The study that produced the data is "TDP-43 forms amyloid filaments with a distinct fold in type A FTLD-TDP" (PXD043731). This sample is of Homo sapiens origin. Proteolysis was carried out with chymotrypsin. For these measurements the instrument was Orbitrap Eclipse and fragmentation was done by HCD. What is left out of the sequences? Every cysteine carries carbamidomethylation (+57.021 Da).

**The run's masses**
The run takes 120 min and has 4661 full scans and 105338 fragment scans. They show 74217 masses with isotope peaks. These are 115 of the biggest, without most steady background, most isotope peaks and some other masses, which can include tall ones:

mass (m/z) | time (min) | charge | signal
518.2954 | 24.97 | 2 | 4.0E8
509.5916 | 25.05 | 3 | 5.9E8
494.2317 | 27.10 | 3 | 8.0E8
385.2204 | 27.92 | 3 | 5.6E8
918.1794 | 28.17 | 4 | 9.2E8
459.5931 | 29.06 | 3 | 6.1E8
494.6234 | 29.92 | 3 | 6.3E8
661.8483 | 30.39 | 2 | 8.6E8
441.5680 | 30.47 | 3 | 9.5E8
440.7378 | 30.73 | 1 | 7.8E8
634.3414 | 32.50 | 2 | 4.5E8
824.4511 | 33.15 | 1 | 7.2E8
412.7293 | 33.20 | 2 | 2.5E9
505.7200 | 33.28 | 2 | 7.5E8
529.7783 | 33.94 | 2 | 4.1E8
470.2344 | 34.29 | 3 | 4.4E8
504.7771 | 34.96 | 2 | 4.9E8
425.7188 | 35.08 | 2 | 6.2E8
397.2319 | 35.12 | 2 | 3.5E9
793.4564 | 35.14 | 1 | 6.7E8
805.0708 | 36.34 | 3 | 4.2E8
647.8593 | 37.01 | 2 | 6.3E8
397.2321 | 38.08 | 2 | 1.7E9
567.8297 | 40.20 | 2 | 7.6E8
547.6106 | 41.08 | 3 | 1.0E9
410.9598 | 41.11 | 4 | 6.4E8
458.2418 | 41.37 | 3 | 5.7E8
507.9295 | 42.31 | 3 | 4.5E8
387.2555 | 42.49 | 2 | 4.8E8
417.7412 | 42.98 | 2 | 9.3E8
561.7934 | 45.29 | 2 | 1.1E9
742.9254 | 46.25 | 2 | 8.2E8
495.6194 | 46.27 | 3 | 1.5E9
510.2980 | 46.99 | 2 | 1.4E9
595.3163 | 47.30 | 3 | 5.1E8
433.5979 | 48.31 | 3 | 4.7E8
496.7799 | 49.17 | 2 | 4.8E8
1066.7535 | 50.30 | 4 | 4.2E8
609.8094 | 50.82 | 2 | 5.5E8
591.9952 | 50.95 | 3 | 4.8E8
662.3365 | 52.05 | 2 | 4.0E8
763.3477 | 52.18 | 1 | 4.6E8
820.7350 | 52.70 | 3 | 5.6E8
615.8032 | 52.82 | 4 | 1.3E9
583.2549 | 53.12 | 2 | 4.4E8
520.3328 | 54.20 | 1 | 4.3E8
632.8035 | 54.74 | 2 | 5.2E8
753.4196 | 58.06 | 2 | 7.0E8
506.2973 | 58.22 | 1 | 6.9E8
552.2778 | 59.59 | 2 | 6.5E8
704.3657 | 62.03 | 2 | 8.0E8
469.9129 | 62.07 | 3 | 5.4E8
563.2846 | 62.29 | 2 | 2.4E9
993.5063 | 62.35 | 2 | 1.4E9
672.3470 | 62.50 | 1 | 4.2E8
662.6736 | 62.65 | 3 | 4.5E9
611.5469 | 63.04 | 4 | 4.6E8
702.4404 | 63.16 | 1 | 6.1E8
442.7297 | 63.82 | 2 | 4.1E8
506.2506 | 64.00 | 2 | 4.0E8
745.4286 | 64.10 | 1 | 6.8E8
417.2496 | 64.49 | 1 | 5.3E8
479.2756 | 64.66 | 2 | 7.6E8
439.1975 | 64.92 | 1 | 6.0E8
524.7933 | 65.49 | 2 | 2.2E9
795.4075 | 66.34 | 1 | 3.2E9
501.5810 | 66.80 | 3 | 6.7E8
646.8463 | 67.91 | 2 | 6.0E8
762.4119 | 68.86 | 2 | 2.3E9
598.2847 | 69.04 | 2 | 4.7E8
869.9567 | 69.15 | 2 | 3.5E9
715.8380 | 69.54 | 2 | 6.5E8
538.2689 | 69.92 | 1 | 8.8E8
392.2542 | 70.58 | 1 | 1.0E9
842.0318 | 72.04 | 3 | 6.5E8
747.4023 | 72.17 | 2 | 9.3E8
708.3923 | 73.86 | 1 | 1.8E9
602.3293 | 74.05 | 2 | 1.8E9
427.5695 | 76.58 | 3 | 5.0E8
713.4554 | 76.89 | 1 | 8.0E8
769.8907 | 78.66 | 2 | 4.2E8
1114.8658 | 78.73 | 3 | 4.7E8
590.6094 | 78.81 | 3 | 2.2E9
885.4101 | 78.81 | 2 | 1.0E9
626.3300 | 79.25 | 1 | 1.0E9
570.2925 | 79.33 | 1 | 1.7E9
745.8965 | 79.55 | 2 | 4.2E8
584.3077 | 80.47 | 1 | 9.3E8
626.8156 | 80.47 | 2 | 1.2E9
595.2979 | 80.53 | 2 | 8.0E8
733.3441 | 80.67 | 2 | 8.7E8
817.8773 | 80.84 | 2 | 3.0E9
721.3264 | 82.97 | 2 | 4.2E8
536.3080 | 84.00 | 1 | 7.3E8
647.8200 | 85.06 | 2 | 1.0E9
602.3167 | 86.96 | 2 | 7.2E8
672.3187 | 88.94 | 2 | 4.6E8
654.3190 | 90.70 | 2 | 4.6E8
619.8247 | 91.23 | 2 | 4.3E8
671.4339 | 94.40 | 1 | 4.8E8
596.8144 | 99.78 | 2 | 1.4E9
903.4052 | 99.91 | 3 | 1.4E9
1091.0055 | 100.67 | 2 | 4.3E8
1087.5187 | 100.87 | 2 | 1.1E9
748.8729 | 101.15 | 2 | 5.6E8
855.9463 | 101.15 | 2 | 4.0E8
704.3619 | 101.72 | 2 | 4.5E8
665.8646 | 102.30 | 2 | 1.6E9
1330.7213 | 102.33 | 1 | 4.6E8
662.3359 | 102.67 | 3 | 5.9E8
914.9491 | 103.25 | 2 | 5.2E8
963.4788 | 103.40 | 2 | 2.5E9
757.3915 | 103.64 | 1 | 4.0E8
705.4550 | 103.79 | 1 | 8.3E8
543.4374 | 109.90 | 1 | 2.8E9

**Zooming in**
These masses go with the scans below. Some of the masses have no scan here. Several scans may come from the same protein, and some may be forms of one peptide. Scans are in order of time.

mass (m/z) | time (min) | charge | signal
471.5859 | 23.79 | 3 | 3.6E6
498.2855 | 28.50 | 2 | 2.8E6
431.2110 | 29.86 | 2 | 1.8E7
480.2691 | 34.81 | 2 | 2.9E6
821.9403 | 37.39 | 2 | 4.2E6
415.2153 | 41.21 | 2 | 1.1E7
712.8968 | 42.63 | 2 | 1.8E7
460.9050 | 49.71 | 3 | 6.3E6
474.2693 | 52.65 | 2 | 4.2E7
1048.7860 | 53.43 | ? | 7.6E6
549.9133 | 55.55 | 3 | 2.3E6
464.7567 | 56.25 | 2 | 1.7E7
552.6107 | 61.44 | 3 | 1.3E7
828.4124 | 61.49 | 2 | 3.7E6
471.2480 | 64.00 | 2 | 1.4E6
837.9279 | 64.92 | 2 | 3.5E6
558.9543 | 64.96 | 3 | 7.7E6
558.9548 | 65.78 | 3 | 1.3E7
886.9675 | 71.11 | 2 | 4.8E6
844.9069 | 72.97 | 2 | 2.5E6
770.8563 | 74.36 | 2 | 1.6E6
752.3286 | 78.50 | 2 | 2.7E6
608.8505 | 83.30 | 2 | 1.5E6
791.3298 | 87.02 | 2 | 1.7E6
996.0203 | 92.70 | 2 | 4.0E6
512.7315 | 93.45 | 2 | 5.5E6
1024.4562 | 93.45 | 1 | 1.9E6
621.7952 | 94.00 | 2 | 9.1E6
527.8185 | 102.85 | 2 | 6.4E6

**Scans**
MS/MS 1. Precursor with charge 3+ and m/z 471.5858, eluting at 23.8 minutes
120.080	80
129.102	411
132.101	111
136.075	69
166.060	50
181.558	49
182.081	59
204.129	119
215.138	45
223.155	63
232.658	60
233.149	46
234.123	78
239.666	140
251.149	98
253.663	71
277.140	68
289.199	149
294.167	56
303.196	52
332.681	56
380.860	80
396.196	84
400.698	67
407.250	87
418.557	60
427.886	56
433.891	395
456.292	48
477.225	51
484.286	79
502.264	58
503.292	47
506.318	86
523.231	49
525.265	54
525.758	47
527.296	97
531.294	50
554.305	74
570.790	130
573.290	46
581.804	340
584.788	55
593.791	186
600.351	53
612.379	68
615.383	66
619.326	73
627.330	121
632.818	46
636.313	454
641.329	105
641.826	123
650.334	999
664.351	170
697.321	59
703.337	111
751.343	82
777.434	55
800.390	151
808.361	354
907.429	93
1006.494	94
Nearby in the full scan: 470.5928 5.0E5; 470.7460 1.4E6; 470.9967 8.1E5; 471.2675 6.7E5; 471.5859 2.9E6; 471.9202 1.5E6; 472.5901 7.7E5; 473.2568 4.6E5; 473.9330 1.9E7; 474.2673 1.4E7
Interpreted peaks: y1 +L = 132.101 | y2 +T = 233.149 | y5 +SRC = 636.313 | y6 +D = 751.343 | y7 +G = 808.361 | y8 +V = 907.429 | y9 +V = 1006.494 | y10++ +R = 581.804 | y11++ +H = 650.334 | y11+++ = 433.891 | b2 +LH = 251.149 | b3 +R = 407.250 | b3++ = 204.129 | b4 +V = 506.318 | b4++ = 253.663 | b5++ +V = 303.196 | b7 +GD = 777.434 | b11++ = 641.329 | y2-H2O = 215.138 | y10-NH3++ = 573.290 | y11-NH3++ = 641.826 | b11-NH3++ = 632.818 | a2 = 223.155 | internal-HR = 294.167
Candidate peptides: {"LHRVVGDSRCTL": "99%"}

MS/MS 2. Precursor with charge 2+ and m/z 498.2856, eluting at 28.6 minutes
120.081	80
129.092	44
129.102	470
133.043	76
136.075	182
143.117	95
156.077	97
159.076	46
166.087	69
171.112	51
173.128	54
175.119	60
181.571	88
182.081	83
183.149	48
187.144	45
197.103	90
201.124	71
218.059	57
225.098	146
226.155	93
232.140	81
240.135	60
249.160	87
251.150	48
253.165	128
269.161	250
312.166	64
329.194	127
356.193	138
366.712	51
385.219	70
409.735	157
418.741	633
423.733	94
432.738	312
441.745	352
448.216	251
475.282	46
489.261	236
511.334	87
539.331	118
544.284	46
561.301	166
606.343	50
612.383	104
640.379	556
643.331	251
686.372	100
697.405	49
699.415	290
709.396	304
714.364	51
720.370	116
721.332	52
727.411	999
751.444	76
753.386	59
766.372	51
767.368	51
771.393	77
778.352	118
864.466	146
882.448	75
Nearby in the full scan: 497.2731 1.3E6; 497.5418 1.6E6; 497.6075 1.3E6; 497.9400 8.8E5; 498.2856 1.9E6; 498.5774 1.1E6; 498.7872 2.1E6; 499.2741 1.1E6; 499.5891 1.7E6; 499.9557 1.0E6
Interpreted peaks: y2 +HL = 269.161 | y3 +S = 356.193 | y7++ = 441.745 | b4 = 511.334 | b5 +E = 640.379 | b6 +S = 727.411 | b7 +H = 864.466 | b7++ = 432.738 | y2-H2O = 251.150 | b2-NH3 = 253.165 | b6-H2O = 709.396 | b7-H2O++ = 423.733 | a5 = 612.383 | a6 = 699.415
Candidate peptides: {"IRQLESHL": "99%"}

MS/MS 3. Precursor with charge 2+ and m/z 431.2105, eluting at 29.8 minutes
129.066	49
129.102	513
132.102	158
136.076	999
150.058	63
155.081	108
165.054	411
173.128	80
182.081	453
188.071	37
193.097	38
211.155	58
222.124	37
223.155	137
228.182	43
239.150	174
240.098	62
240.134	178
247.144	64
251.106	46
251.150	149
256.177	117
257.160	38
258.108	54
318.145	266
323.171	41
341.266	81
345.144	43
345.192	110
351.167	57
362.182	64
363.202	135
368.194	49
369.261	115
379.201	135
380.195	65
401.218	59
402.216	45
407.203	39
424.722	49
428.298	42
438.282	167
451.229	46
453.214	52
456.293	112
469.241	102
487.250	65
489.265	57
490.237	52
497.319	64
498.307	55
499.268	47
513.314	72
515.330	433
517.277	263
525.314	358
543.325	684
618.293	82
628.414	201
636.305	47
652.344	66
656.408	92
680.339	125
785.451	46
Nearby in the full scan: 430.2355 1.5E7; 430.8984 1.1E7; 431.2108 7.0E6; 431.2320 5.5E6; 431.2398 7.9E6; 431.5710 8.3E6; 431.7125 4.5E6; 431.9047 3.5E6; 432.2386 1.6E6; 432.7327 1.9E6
Interpreted peaks: y1 +Y = 182.081 | y2 +Y = 345.144 | b3 +KAY = 363.202 | b5 +PG = 517.277 | b6 +Y = 680.339 | b3-H2O = 345.192 | b5-H2O = 499.268 | a6 = 652.344 | internal-YPG = 318.145 | Y immonium = 136.076
Candidate peptides: {"KAYPGYY": "35%"}

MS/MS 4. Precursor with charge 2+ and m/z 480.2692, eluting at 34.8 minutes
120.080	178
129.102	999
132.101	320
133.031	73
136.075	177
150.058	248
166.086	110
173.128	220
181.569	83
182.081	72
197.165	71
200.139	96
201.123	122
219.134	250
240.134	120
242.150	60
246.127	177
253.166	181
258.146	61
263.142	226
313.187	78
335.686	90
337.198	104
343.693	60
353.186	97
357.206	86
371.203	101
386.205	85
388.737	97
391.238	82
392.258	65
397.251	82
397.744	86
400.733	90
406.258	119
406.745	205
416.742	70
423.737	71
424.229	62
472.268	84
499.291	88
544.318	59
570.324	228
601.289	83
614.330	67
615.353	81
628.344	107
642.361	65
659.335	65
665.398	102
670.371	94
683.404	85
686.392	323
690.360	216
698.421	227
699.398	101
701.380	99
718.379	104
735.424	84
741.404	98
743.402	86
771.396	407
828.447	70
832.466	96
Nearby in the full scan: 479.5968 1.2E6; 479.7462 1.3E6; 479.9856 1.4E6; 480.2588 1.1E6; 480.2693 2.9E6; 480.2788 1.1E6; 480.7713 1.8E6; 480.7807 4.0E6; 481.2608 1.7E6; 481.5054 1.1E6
Interpreted peaks: y1 +L = 132.101 | y2 +S = 219.134 | b6 = 670.371 | b6++ = 335.686 | b7 +A = 741.404 | b7++ = 371.203 | b8 +S = 828.447 | y2-H2O = 201.123 | F immonium = 120.080
Candidate peptides: {"KSHFVAASL": "40%"}

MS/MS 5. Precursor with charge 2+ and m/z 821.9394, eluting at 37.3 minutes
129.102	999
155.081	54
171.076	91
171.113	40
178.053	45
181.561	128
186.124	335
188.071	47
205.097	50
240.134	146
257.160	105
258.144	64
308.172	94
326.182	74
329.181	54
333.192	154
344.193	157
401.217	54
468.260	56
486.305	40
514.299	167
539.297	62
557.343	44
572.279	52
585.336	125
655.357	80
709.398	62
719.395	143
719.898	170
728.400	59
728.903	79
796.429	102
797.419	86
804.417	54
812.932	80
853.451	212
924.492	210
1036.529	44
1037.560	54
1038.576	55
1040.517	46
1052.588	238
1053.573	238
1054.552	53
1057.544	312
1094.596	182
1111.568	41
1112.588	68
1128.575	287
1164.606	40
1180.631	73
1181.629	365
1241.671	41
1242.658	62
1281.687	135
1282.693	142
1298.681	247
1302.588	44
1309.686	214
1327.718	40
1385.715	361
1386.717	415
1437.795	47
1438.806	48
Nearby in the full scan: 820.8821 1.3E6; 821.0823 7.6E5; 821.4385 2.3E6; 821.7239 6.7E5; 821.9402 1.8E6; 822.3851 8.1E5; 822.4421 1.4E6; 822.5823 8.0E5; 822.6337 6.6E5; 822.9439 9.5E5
Interpreted peaks: y1 +W = 205.097 | y2 +K = 333.192 | y8 = 1057.544 | y9 +A = 1128.575 | y10 +L = 1241.671 | y11 +G = 1298.681 | y12 +S = 1385.715 | b3 +AGK = 257.160 | b4 +S = 344.193 | b5 +G = 401.217 | b6 +L = 514.299 | b7 +A = 585.336 | b11 = 1052.588 | b12 +Q = 1180.631 | b13 +E = 1309.686 | b14 +K = 1437.795 | b14++ = 719.395 | y4-H2O = 572.279 | y8-NH3 = 1040.517 | y9-NH3 = 1111.568 | b3-NH3 = 240.134 | b4-H2O = 326.182 | a6 = 486.305 | a7 = 557.343 | a13 = 1281.687 | precursor-NH3++ = 812.932 | internal-SGL = 258.144 | internal-SGLA = 329.181 | internal-PRVD = 468.260 | b14++ isotope = 719.898 | b12 isotope = 1181.629 | a13 isotope = 1282.693 | y12 isotope = 1386.717 | b14 isotope = 1438.806
Candidate peptides: {"AGKSGLAPRVDQEKW with an M+1 precursor": "99%"}

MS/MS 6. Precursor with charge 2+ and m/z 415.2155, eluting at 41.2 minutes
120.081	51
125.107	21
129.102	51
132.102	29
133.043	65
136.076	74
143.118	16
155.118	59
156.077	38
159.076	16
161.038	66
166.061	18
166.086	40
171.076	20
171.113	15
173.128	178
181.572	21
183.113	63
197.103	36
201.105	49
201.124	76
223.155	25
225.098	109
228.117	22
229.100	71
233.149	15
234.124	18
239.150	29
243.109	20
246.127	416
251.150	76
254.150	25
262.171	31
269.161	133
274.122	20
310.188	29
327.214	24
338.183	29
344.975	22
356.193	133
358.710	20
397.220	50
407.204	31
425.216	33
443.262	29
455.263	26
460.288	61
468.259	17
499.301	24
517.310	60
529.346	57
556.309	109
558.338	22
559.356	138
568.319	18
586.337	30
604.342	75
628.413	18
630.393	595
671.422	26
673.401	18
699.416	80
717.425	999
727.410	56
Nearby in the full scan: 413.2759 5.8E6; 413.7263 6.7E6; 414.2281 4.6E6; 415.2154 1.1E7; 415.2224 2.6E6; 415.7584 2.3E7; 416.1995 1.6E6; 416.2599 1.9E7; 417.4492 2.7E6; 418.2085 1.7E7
Interpreted peaks: y1 +L = 132.102 | y2 +H = 269.161 | y3 +S = 356.193 | y4 +V = 455.263 | y5 +T = 556.309 | b2 +CI = 274.122 | y2-H2O = 251.150 | y3-H2O = 338.183 | a1 = 133.043 | a2 = 246.127
Candidate peptides: {"CITVSHL": "99%"}

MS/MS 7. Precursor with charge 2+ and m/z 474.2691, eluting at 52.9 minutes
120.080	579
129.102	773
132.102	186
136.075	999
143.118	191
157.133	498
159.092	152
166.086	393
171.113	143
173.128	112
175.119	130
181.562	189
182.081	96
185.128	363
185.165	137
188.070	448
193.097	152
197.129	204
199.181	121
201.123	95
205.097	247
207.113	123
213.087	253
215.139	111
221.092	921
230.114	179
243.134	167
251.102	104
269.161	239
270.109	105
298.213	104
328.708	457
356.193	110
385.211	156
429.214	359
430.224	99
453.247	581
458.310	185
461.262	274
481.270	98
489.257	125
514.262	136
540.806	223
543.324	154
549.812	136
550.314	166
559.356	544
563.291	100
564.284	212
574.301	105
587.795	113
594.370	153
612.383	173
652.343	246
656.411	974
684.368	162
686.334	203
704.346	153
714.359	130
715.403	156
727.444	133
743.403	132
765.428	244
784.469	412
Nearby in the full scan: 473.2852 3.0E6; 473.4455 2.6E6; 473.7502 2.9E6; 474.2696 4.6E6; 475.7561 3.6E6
Interpreted peaks: y1 +L = 132.102 | y4 +AVR = 458.310 | y5 +T = 559.356 | y6 +P = 656.411 | y6++ = 328.708 | y7 +A = 727.444 | y8 +G = 784.469 | b2 +YG = 221.092 | a2 = 193.097 | Y immonium = 136.075
Candidate peptides: {"YGAPTAVRL": "99%"}

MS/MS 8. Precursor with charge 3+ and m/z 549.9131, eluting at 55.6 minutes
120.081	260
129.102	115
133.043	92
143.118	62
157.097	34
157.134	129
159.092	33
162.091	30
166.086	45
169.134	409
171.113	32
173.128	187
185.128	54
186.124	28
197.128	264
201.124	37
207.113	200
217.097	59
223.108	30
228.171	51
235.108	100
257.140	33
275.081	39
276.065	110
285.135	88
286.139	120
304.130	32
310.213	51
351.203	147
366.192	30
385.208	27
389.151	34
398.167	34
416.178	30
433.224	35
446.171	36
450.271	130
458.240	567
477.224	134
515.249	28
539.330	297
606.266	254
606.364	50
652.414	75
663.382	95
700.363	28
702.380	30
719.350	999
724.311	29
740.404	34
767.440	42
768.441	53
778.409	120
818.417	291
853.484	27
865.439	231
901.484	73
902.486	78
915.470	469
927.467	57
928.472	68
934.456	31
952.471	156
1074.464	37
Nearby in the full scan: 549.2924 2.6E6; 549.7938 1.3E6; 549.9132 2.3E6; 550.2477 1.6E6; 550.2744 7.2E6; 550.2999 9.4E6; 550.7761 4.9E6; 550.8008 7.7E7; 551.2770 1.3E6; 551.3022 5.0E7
Interpreted peaks: none
Candidate peptides: not identified

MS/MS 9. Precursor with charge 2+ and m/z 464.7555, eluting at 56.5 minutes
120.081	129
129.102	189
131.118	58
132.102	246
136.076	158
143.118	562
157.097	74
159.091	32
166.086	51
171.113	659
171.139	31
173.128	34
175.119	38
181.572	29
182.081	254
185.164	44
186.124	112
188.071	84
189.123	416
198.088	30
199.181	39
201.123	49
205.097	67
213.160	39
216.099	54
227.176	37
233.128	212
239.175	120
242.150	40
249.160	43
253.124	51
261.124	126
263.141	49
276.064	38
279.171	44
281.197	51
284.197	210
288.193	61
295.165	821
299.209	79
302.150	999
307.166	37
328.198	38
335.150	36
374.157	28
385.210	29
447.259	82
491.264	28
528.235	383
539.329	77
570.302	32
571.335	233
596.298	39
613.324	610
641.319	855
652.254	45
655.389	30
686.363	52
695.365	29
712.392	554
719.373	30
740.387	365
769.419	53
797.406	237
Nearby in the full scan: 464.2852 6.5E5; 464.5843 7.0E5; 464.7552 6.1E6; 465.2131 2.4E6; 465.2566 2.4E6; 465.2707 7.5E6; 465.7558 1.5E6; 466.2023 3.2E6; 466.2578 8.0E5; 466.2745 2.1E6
Interpreted peaks: y1 +L = 132.102 | y2 +G = 189.123 | y3 +V = 288.193 | b3 +RCG = 374.157 | b5 +PG = 528.235 | b6 +I = 641.319 | b7 +V = 740.387 | b8 +G = 797.406 | y2-H2O = 171.113 | a6 = 613.324 | a7 = 712.392 | a8 = 769.419
Candidate peptides: {"RCGPGIVGL": "90%"}

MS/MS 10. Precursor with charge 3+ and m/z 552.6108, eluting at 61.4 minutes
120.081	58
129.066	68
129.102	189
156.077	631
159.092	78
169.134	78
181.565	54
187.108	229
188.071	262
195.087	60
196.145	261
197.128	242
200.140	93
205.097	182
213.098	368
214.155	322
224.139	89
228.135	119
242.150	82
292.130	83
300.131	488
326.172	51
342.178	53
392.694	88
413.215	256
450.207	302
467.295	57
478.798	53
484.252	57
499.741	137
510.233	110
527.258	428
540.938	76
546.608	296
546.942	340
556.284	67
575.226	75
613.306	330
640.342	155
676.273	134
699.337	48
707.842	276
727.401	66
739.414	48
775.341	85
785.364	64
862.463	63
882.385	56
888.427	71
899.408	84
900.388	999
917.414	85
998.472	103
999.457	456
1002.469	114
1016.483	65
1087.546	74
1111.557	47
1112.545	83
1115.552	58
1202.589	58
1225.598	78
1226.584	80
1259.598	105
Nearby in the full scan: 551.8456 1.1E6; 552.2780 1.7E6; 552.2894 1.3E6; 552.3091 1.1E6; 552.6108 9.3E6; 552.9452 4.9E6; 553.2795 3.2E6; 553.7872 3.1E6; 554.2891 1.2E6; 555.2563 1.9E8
Interpreted peaks: y1 +H = 156.077 | y2 +G = 213.098 | y3 +S = 300.131 | y4 +I = 413.215 | y5 +N = 527.258 | y6 +I = 640.342 | y7 +V = 739.414 | y13++ = 707.842 | b2 +QI = 242.150 | b8 = 917.414 | b9 +V = 1016.483 | y2-H2O = 195.087 | y5-NH3 = 510.233 | b2-H2O = 224.139 | b3-NH3 = 326.172 | b7-NH3 = 785.364 | b7-H2O++ = 392.694 | b8-H2O = 899.408 | b8-NH3 = 900.388 | b8-H2O++ = 450.207 | b9-H2O = 998.472 | b9-NH3 = 999.457 | b9-H2O++ = 499.741 | b10-H2O = 1111.557 | b10-NH3 = 1112.545 | b10-H2O++ = 556.284 | b11-H2O = 1225.598 | b11-NH3 = 1226.584 | b11-H2O++ = 613.306 | a2 = 214.155 | precursor-H2O+++ = 546.608 | internal-IN-CO = 200.140 | internal-IN = 228.135 | precursor-H2O+++ isotope = 546.942
Candidate peptides: {"QITGRMDDVINISGH": "99%"}

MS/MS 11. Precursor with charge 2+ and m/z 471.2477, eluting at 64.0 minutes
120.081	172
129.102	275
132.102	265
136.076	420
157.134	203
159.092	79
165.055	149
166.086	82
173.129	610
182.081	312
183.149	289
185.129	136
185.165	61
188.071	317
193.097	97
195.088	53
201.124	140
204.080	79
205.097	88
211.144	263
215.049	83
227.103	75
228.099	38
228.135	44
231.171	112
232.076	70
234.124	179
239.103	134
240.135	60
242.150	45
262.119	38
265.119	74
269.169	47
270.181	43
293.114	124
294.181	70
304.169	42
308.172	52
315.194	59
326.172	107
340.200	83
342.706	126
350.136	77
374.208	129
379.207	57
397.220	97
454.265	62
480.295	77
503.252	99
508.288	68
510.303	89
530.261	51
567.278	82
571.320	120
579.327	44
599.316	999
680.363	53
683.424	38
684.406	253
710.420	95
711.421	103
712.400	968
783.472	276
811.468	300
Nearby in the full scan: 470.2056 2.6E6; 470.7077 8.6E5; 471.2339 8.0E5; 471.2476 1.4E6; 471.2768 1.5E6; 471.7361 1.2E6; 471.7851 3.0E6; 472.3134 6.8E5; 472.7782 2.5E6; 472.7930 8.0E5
Interpreted peaks: y1 +L = 132.102 | y3 +HA = 340.200 | y4 +G = 397.220 | y5 +L = 510.303 | y7 +SL = 710.420 | b2 +AC = 232.076 | y2-H2O = 185.129 | y4-H2O = 379.207 | a2 = 204.080
Candidate peptides: {"ACSLLGHAL": "90%"}

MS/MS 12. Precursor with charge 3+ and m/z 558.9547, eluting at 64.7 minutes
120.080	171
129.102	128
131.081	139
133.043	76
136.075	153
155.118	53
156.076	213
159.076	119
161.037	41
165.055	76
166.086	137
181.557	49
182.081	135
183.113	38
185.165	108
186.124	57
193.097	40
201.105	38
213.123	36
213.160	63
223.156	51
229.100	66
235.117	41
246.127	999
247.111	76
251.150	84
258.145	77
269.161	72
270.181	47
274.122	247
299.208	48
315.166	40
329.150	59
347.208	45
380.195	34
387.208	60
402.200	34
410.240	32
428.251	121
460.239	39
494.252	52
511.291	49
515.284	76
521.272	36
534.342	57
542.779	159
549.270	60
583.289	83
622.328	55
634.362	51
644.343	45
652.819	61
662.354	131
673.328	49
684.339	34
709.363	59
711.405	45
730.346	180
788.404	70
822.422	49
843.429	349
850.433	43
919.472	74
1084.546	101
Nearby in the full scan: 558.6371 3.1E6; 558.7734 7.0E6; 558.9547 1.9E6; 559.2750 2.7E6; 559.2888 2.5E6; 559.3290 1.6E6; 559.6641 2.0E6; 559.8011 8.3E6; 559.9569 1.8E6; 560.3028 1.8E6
Interpreted peaks: y1 +F = 166.086 | y6 = 622.328 | y8 +DI = 850.433 | y9++ +H = 494.252 | y10 +P = 1084.546 | y10++ = 542.779 | y12++ +GY = 652.819 | y13++ +I = 709.363 | b2 +SA = 159.076 | b3 +V = 258.145 | b5 +IG = 428.251 | b5-H2O = 410.240 | a2 = 131.081 | internal-VIG = 270.181 | internal-IKG = 299.208 | internal-KGE = 315.166 | F immonium = 120.080 | Y immonium = 136.075
Candidate peptides: {"SAVIGYPHDIKGEAAF": "99%"}

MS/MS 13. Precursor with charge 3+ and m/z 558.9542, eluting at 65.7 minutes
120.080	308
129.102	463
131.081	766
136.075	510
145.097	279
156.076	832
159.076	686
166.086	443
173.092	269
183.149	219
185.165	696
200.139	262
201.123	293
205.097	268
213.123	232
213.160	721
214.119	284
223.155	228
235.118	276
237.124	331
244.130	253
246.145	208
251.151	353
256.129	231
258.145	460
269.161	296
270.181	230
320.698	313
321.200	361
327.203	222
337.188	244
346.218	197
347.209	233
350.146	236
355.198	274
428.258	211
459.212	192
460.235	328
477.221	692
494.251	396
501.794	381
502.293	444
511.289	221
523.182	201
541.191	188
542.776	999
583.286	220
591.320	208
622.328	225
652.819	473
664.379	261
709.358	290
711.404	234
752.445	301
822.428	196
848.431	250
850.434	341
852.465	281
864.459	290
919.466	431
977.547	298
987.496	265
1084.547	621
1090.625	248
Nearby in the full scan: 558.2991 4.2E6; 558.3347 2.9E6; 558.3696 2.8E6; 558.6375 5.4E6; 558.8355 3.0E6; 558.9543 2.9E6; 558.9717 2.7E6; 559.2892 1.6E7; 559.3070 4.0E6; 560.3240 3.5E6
The same precursor as scan 12. Recurring here: that scan's y1, y6, y8, y9++, y10, y10++, y12++ and y13++.
Interpreted peaks: y1 +F = 166.086 | y2 +A = 237.124 | y6 = 622.328 | y8 +DI = 850.434 | y9 +H = 987.496 | y9++ = 494.251 | y10 +P = 1084.547 | y10++ = 542.776 | y12++ +GY = 652.819 | y13++ +I = 709.358 | b2 +SA = 159.076 | b3 +V = 258.145 | b5 +IG = 428.258 | b6 +Y = 591.320 | a2 = 131.081 | internal-VIG = 270.181 | internal-PHD = 350.146 | F immonium = 120.080 | Y immonium = 136.075
Candidate peptides: {"SAVIGYPHDIKGEAAF": "99%"}

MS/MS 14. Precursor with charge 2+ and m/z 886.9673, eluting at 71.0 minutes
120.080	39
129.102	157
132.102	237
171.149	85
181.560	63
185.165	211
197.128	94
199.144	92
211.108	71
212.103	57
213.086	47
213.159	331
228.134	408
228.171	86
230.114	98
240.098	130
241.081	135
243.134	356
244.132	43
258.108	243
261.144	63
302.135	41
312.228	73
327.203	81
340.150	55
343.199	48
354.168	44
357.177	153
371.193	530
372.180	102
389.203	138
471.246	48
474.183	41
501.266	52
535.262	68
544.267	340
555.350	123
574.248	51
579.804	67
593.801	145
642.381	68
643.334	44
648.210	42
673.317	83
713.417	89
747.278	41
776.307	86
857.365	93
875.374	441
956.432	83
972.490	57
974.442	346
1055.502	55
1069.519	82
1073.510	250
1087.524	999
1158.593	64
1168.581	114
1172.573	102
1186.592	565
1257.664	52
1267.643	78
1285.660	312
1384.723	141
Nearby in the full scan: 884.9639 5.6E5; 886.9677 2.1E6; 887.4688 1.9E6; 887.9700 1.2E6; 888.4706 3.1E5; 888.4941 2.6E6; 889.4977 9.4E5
Interpreted peaks: y1 +L = 132.102 | y2 +E = 261.144 | y3 +Q = 389.203 | b2 +IV = 213.159 | b3 +V = 312.228 | b5 +KD = 555.350 | b6 +S = 642.381 | b7 +A = 713.417 | b10 +GDS = 972.490 | b11 +D = 1087.524 | b11++ = 544.267 | b12 +V = 1186.592 | b12++ = 593.801 | b13 +V = 1285.660 | b13++ = 643.334 | b14 +V = 1384.723 | y2-H2O = 243.134 | y3-H2O = 371.193 | y3-NH3 = 372.180 | y4-NH3 = 471.246 | b11-H2O = 1069.519 | b11-H2O++ = 535.262 | b12-H2O = 1168.581 | b13-H2O = 1267.643 | a2 = 185.165 | a12 = 1158.593 | a13 = 1257.664 | internal-VV-CO = 171.149 | internal-VV = 199.144 | internal-VQ = 228.134 | internal-VK = 228.171 | internal-QE-CO = 230.114 | internal-QE-H2O = 240.098 | internal-QE = 258.108 | internal-SDV = 302.135 | internal-VVQ = 327.203 | internal-VKD = 343.199 | internal-VQE = 357.177
Candidate peptides: {"IVVKDSAGDSDVVVQEL": "99%"}

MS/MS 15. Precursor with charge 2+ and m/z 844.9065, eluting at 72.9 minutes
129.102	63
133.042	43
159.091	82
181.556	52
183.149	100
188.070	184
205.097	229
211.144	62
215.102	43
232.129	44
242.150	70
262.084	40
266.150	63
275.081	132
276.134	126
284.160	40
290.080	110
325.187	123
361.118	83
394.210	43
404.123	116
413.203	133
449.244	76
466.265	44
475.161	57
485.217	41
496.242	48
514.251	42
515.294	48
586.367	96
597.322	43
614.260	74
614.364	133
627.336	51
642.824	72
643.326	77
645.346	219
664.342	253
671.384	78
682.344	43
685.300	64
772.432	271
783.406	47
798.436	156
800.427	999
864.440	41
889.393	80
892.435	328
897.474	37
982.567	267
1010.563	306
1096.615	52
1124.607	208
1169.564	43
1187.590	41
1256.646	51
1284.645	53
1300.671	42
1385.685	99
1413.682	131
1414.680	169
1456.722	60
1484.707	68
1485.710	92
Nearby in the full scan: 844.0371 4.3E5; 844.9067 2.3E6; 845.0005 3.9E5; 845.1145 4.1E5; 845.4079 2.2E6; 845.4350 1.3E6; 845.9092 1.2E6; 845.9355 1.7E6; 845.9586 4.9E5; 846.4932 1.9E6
Interpreted peaks: y1 +W = 205.097 | y2 +A = 276.134 | y7 = 889.393 | b5 = 515.294 | b6 +V = 614.364 | b7 +G = 671.384 | b8 +E = 800.427 | b9 +P = 897.474 | b9++ = 449.244 | b10 +I = 1010.563 | b11 +N = 1124.607 | b12 +C = 1284.645 | b12++ = 642.824 | b13 +E = 1413.682 | b14 +A = 1484.707 | b8-NH3 = 783.406 | a6 = 586.367 | a8 = 772.432 | a10 = 982.567 | a11 = 1096.615 | a12 = 1256.646 | a13 = 1385.685 | a14 = 1456.722 | internal-PIN = 325.187 | internal-CEA = 361.118 | internal-NCE = 404.123 | internal-NCEA = 475.161 | internal-PINC = 485.217 | internal-PINCE = 614.260 | internal-PINCEA = 685.300 | C(cam) immonium = 133.042 | W immonium = 159.091 | b12++ isotope = 643.326 | b13 isotope = 1414.680 | b14 isotope = 1485.710
Candidate peptides: {"RTLGSVGEPINCEAW": "99%"}

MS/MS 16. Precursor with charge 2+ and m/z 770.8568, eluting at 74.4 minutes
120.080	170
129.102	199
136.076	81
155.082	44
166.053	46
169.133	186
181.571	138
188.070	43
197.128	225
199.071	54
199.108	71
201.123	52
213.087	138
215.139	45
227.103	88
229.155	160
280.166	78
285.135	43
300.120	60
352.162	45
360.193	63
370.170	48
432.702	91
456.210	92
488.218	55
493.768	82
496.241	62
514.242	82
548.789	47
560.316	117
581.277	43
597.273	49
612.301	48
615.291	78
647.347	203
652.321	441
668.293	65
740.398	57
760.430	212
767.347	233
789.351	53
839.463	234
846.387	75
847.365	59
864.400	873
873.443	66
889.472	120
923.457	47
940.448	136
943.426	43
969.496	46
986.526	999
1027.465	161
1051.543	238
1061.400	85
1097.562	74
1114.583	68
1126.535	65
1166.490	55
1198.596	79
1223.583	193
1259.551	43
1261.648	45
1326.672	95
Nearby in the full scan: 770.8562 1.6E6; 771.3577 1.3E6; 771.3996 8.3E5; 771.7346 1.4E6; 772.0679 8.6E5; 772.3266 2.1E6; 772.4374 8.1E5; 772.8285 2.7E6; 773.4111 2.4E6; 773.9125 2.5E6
Interpreted peaks: y4 = 581.277 | y5 +A = 652.321 | y6 +N(deam) = 767.347 | y7 +P = 864.400 | y7++ = 432.702 | y8 +Y = 1027.465 | y9 +V = 1126.535 | y10 +P = 1223.583 | y10++ = 612.301 | y7-NH3 = 847.365 | b2-H2O = 199.071 | b3-H2O = 300.120 | b5-H2O = 496.241 | internal-PVY = 360.193 | Y immonium = 136.076
Candidate peptides: {"ESTPVYPN(deam)AGRYW": "99%"}

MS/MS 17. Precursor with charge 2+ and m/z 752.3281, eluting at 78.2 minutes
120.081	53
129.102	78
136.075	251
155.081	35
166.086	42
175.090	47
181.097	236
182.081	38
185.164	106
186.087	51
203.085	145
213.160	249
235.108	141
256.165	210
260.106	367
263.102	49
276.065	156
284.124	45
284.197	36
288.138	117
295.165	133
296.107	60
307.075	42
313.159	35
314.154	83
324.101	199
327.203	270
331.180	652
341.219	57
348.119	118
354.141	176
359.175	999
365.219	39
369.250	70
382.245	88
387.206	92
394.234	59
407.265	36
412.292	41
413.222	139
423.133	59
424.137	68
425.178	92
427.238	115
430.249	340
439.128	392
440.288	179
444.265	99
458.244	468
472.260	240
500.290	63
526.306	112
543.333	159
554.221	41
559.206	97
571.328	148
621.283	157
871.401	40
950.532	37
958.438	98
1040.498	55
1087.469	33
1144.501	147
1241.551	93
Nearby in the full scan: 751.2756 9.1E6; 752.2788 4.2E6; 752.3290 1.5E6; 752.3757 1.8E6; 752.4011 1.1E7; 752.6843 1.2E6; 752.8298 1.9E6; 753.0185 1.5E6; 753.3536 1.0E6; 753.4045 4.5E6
Interpreted peaks: y1 +F = 166.086 | y2 +F = 313.159 | y7 = 871.401 | y8 +S = 958.438 | y9 +E = 1087.469 | y10 +G = 1144.501 | y11 +P = 1241.551 | y11++ = 621.283 | b2 +DF = 263.102 | a2 = 235.108 | F immonium = 120.081
Candidate peptides: {"DFPGESSNNRSFF": "90%"}

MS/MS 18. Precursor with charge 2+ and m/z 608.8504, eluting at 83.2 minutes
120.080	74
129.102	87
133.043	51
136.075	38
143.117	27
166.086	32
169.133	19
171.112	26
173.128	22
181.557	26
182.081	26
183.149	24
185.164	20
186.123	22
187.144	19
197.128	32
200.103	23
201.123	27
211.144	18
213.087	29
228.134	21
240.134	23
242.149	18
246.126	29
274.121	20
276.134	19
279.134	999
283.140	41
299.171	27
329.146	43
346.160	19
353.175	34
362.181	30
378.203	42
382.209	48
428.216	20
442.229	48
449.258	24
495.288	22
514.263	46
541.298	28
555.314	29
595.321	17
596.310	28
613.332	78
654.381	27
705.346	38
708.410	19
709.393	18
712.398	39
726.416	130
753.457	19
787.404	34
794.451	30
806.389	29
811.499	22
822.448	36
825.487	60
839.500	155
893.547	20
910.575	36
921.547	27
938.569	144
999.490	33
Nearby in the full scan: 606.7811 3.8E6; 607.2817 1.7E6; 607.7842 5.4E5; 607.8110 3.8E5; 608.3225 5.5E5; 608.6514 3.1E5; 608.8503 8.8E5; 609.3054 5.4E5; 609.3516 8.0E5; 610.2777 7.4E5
Interpreted peaks: y1 +Y = 182.081 | y2 +P = 279.134 | y3 +V = 378.203 | b2 +GK = 186.123 | b5 +VND = 514.263 | b6 +V = 613.332 | b7 +L = 726.416 | b8 +I = 839.500 | b9 +V = 938.569 | b4-NH3 = 382.209 | b6-H2O = 595.321 | b6-NH3 = 596.310 | b7-H2O = 708.410 | b7-NH3 = 709.393 | b9-NH3 = 921.547 | a9 = 910.575 | internal-VP-CO = 169.133 | internal-VP = 197.128 | internal-VND = 329.146 | internal-VNDV = 428.216 | internal-NDVL = 442.229 | Y immonium = 136.075
Candidate peptides: {"GKVNDVLIVPY": "99%"}

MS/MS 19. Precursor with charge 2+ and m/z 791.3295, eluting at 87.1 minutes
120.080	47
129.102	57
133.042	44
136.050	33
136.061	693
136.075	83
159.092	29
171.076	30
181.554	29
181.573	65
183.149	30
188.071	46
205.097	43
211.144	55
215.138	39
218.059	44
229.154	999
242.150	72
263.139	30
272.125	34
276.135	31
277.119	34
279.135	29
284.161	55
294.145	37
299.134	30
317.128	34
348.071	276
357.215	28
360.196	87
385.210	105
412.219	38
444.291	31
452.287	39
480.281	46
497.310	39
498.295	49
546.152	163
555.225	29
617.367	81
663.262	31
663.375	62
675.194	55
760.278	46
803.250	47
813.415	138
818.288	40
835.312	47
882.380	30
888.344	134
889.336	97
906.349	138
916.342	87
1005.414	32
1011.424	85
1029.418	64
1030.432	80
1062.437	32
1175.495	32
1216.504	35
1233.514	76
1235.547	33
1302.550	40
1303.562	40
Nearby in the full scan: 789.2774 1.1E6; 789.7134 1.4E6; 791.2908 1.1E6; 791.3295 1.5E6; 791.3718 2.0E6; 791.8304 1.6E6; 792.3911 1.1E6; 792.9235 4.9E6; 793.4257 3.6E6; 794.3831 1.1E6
Interpreted peaks: y2 +PL = 229.154 | y3 +M = 360.196 | b5 = 663.262 | b7 +DG = 835.312 | b8 +A = 906.349 | b9 +V = 1005.414 | b10 +G = 1062.437 | y2-H2O = 211.144 | b6-H2O = 760.278 | b7-NH3 = 818.288 | b8-H2O = 888.344 | internal-VGC = 317.128 | C(cam) immonium = 133.042
Candidate peptides: {"QCTCLDGAVGCMPL": "99%"}

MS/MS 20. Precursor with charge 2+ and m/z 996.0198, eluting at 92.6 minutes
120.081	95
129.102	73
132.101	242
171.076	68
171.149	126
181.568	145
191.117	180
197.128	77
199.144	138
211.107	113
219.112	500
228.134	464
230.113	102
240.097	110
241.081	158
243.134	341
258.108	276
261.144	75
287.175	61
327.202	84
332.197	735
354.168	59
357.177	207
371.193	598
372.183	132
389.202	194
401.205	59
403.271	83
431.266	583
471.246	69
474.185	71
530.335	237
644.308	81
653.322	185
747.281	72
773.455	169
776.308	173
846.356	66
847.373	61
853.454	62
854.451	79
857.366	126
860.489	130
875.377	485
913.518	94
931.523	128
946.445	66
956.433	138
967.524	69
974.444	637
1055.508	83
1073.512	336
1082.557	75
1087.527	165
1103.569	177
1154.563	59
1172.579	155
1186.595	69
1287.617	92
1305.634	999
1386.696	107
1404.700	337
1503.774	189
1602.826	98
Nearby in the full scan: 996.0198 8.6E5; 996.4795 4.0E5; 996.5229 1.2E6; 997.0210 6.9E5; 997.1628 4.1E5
Against scan 14, this peptide measures about 218.11 Da heavier. Shared peaks include that scan's y1, y2 and y3. Moved by the same mass: scan 14's b2 to 431.266 (b4 here), b3 to 530.335 (b5 here), b5 to 773.455 (b7 here), b6 to 860.489 (b8 here), b7 to 931.523 (b9 here).
Interpreted peaks: y1 +L = 132.101 | y2 +E = 261.144 | y3 +Q = 389.202 | b2 +AF = 219.112 | b3 +I = 332.197 | b4 +V = 431.266 | b5 +V = 530.335 | b7 +KD = 773.455 | b8 +S = 860.489 | b9 +A = 931.523 | b11 +GD = 1103.569 | b13 +SD = 1305.634 | b13++ = 653.322 | b14 +V = 1404.700 | b15 +V = 1503.774 | b16 +V = 1602.826 | y2-H2O = 243.134 | y3-H2O = 371.193 | y4-NH3 = 471.246 | b9-H2O = 913.518 | b13-H2O = 1287.617 | b13-H2O++ = 644.308 | b14-H2O = 1386.696 | a2 = 191.117 | a4 = 403.271 | internal-VV-CO = 171.149 | internal-VV = 199.144 | internal-VQ = 228.134 | internal-QE-CO = 230.113 | internal-QE-H2O = 240.097 | internal-QE = 258.108 | internal-VVQ = 327.202 | internal-VQE = 357.177 | internal-SDVV = 401.205 | F immonium = 120.081
Candidate peptides: {"AFIVVKDSAGDSDVVVQEL": "99%"}

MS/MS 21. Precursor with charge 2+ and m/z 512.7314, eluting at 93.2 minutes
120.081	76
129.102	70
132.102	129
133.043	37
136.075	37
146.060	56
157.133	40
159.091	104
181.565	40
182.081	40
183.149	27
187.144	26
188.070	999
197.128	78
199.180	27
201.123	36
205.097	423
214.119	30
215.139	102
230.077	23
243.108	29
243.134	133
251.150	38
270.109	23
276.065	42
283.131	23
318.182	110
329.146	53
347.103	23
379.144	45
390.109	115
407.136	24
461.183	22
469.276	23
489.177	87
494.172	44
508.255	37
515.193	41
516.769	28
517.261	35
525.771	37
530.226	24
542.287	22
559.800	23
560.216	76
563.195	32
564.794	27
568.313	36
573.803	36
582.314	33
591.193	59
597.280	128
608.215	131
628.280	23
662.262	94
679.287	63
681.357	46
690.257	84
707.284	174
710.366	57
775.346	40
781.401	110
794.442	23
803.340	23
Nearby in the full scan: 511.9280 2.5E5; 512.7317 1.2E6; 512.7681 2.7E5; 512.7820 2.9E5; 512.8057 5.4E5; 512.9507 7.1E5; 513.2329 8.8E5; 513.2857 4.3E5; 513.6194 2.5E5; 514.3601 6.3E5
Interpreted peaks: y1 +W = 205.097 | y2 +L = 318.182 | b3 +FAC = 379.144 | b4 +D = 494.172 | b5 +N = 608.215 | b6 +V = 707.284 | b5-NH3 = 591.193 | b6-NH3 = 690.257 | b7-NH3 = 803.340 | a6 = 679.287 | internal-DNV = 329.146 | internal-ACD = 347.103 | internal-CDN = 390.109 | internal-CDNV = 489.177 | F immonium = 120.081 | C(cam) immonium = 133.043 | W immonium = 159.091
Candidate peptides: {"FACDNVLW": "99%"}

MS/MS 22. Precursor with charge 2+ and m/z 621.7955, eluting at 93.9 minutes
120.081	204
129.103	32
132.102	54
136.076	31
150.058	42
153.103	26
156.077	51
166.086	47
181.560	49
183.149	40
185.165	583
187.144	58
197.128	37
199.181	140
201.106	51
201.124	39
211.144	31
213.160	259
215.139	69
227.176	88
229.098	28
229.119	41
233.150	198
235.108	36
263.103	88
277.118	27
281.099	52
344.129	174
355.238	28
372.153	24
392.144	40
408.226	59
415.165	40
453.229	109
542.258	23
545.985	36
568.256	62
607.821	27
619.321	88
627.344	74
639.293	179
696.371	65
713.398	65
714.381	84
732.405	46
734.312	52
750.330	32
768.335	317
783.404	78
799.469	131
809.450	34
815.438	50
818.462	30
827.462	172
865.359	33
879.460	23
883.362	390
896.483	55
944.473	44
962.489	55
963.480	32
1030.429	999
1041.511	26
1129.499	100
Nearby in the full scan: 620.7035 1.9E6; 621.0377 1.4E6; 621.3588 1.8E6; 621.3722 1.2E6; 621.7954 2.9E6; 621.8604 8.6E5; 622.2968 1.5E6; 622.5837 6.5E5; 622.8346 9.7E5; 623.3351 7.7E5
Interpreted peaks: y1 +F = 166.086 | y3 +RM = 453.229 | y4 +D = 568.256 | y5 +A = 639.293 | y6 +E = 768.335 | y7 +D = 883.362 | y8 +F = 1030.429 | y9 +V = 1129.499 | b2 +LV = 213.160 | y6-H2O = 750.330 | y7-H2O = 865.359 | a2 = 185.165 | internal-FD-CO = 235.108 | internal-FD = 263.103 | internal-FDE = 392.144 | F immonium = 120.081
Candidate peptides: {"LVFDEADRMF": "99%"}

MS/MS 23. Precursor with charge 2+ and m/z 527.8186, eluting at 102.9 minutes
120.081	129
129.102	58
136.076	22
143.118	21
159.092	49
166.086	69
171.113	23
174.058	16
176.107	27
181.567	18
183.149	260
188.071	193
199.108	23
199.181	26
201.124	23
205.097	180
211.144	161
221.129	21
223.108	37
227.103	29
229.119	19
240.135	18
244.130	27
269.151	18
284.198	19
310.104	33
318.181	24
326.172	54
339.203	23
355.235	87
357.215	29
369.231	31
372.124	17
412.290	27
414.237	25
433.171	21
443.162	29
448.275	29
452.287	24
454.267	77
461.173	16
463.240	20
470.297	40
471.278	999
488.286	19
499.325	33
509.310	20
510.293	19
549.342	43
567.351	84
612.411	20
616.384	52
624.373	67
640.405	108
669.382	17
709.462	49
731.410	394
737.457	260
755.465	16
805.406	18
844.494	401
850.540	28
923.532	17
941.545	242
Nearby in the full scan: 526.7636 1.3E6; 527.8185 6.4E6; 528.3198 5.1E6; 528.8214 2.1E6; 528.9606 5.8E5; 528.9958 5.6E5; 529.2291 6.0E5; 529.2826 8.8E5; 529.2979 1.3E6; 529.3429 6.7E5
Interpreted peaks: y1 +W = 205.097 | y2 +L = 318.181 | y4 +LG = 488.286 | y5 +K = 616.384 | y6 +D = 731.410 | y7 +L = 844.494 | y8 +P = 941.545 | y8++ = 471.278 | b2 +IP = 211.144 | b5 +LDK = 567.351 | b7 +LG = 737.457 | b7++ = 369.231 | b8 +L = 850.540 | y7-NH3++ = 414.237 | y8-H2O = 923.532 | b5-H2O = 549.342 | a2 = 183.149 | a7 = 709.462 | internal-LG-CO = 143.118 | internal-LG = 171.113 | internal-LD-CO = 201.124 | internal-LD = 229.119 | internal-DK = 244.130 | internal-LGL = 284.198 | internal-PLD = 326.172 | internal-LDK = 357.215 | internal-KLGL = 412.290 | internal-PLDK = 454.267 | internal-LDKL = 470.297 | internal-PLDKLG = 624.373 | W immonium = 159.092
Candidate peptides: {"IPLDKLGLW": "99%"}

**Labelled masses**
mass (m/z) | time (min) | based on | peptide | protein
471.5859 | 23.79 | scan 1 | LHRVVGDSRCTL | ACSS1
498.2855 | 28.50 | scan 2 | IRQLESHL | PEX11B
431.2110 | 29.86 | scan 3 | KAYPGYY (only a guess) | ACSS1, if the peptide is right
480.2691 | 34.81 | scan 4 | KSHFVAASL (only a guess) | DDX42, if the peptide is right
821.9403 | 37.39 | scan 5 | AGKSGLAPRVDQEKW with an M+1 precursor | PEX11B
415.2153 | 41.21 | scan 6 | CITVSHL | PEX11B
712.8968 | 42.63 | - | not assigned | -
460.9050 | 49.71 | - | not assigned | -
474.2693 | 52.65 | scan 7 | YGAPTAVRL | ACSS1
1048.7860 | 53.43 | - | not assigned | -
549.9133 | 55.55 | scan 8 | not assigned | -
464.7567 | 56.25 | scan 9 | RCGPGIVGL | PEX11B
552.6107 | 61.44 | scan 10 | QITGRMDDVINISGH | ACSS1
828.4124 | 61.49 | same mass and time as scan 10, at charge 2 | QITGRMDDVINISGH | ACSS1
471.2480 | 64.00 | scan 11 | ACSLLGHAL | PEX11B
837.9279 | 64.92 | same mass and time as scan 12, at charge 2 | SAVIGYPHDIKGEAAF | ACSS1
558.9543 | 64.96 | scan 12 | SAVIGYPHDIKGEAAF | ACSS1
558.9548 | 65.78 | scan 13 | SAVIGYPHDIKGEAAF | ACSS1
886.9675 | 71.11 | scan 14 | IVVKDSAGDSDVVVQEL | ACSS1
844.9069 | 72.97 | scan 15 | RTLGSVGEPINCEAW | ACSS1
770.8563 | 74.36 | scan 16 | ESTPVYPN(deam)AGRYW | ACSS1
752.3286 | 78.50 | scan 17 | DFPGESSNNRSFF | ZNF638
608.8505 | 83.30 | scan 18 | GKVNDVLIVPY | ZNF638
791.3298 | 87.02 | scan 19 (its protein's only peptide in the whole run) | QCTCLDGAVGCMPL | CCN2 (rests on one peptide)
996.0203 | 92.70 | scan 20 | AFIVVKDSAGDSDVVVQEL | ACSS1
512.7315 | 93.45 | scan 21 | FACDNVLW | PEX11B
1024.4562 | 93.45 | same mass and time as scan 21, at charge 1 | FACDNVLW | PEX11B
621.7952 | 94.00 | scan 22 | LVFDEADRMF | DDX42
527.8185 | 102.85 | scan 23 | IPLDKLGLW | PEX11B

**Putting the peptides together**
- Scans 1, 7, 10, 12, 13, 14, 15, 16 and 20: 8 peptides of Acetyl-coenzyme A synthetase 2-like, mitochondrial (ACSS1, Q9NUB1). These scans cover residues 361-373, 385-393, 411-425, 428-439, 544-558 and 578-612 of its 689 residues. Scan 3 may belong here too.
- Scans 2, 5, 6, 9, 11, 21 and 23: 7 peptides of Peroxisomal membrane protein 11B (PEX11B, O96011). These scans cover residues 24-32, 45-52, 85-91, 97-119 and 220-237 of its 259 residues.
- Scans 17 and 18: 2 peptides of Zinc finger protein 638 (ZNF638, Q14966). These scans cover residues 273-285 and 701-711 of its 1978 residues.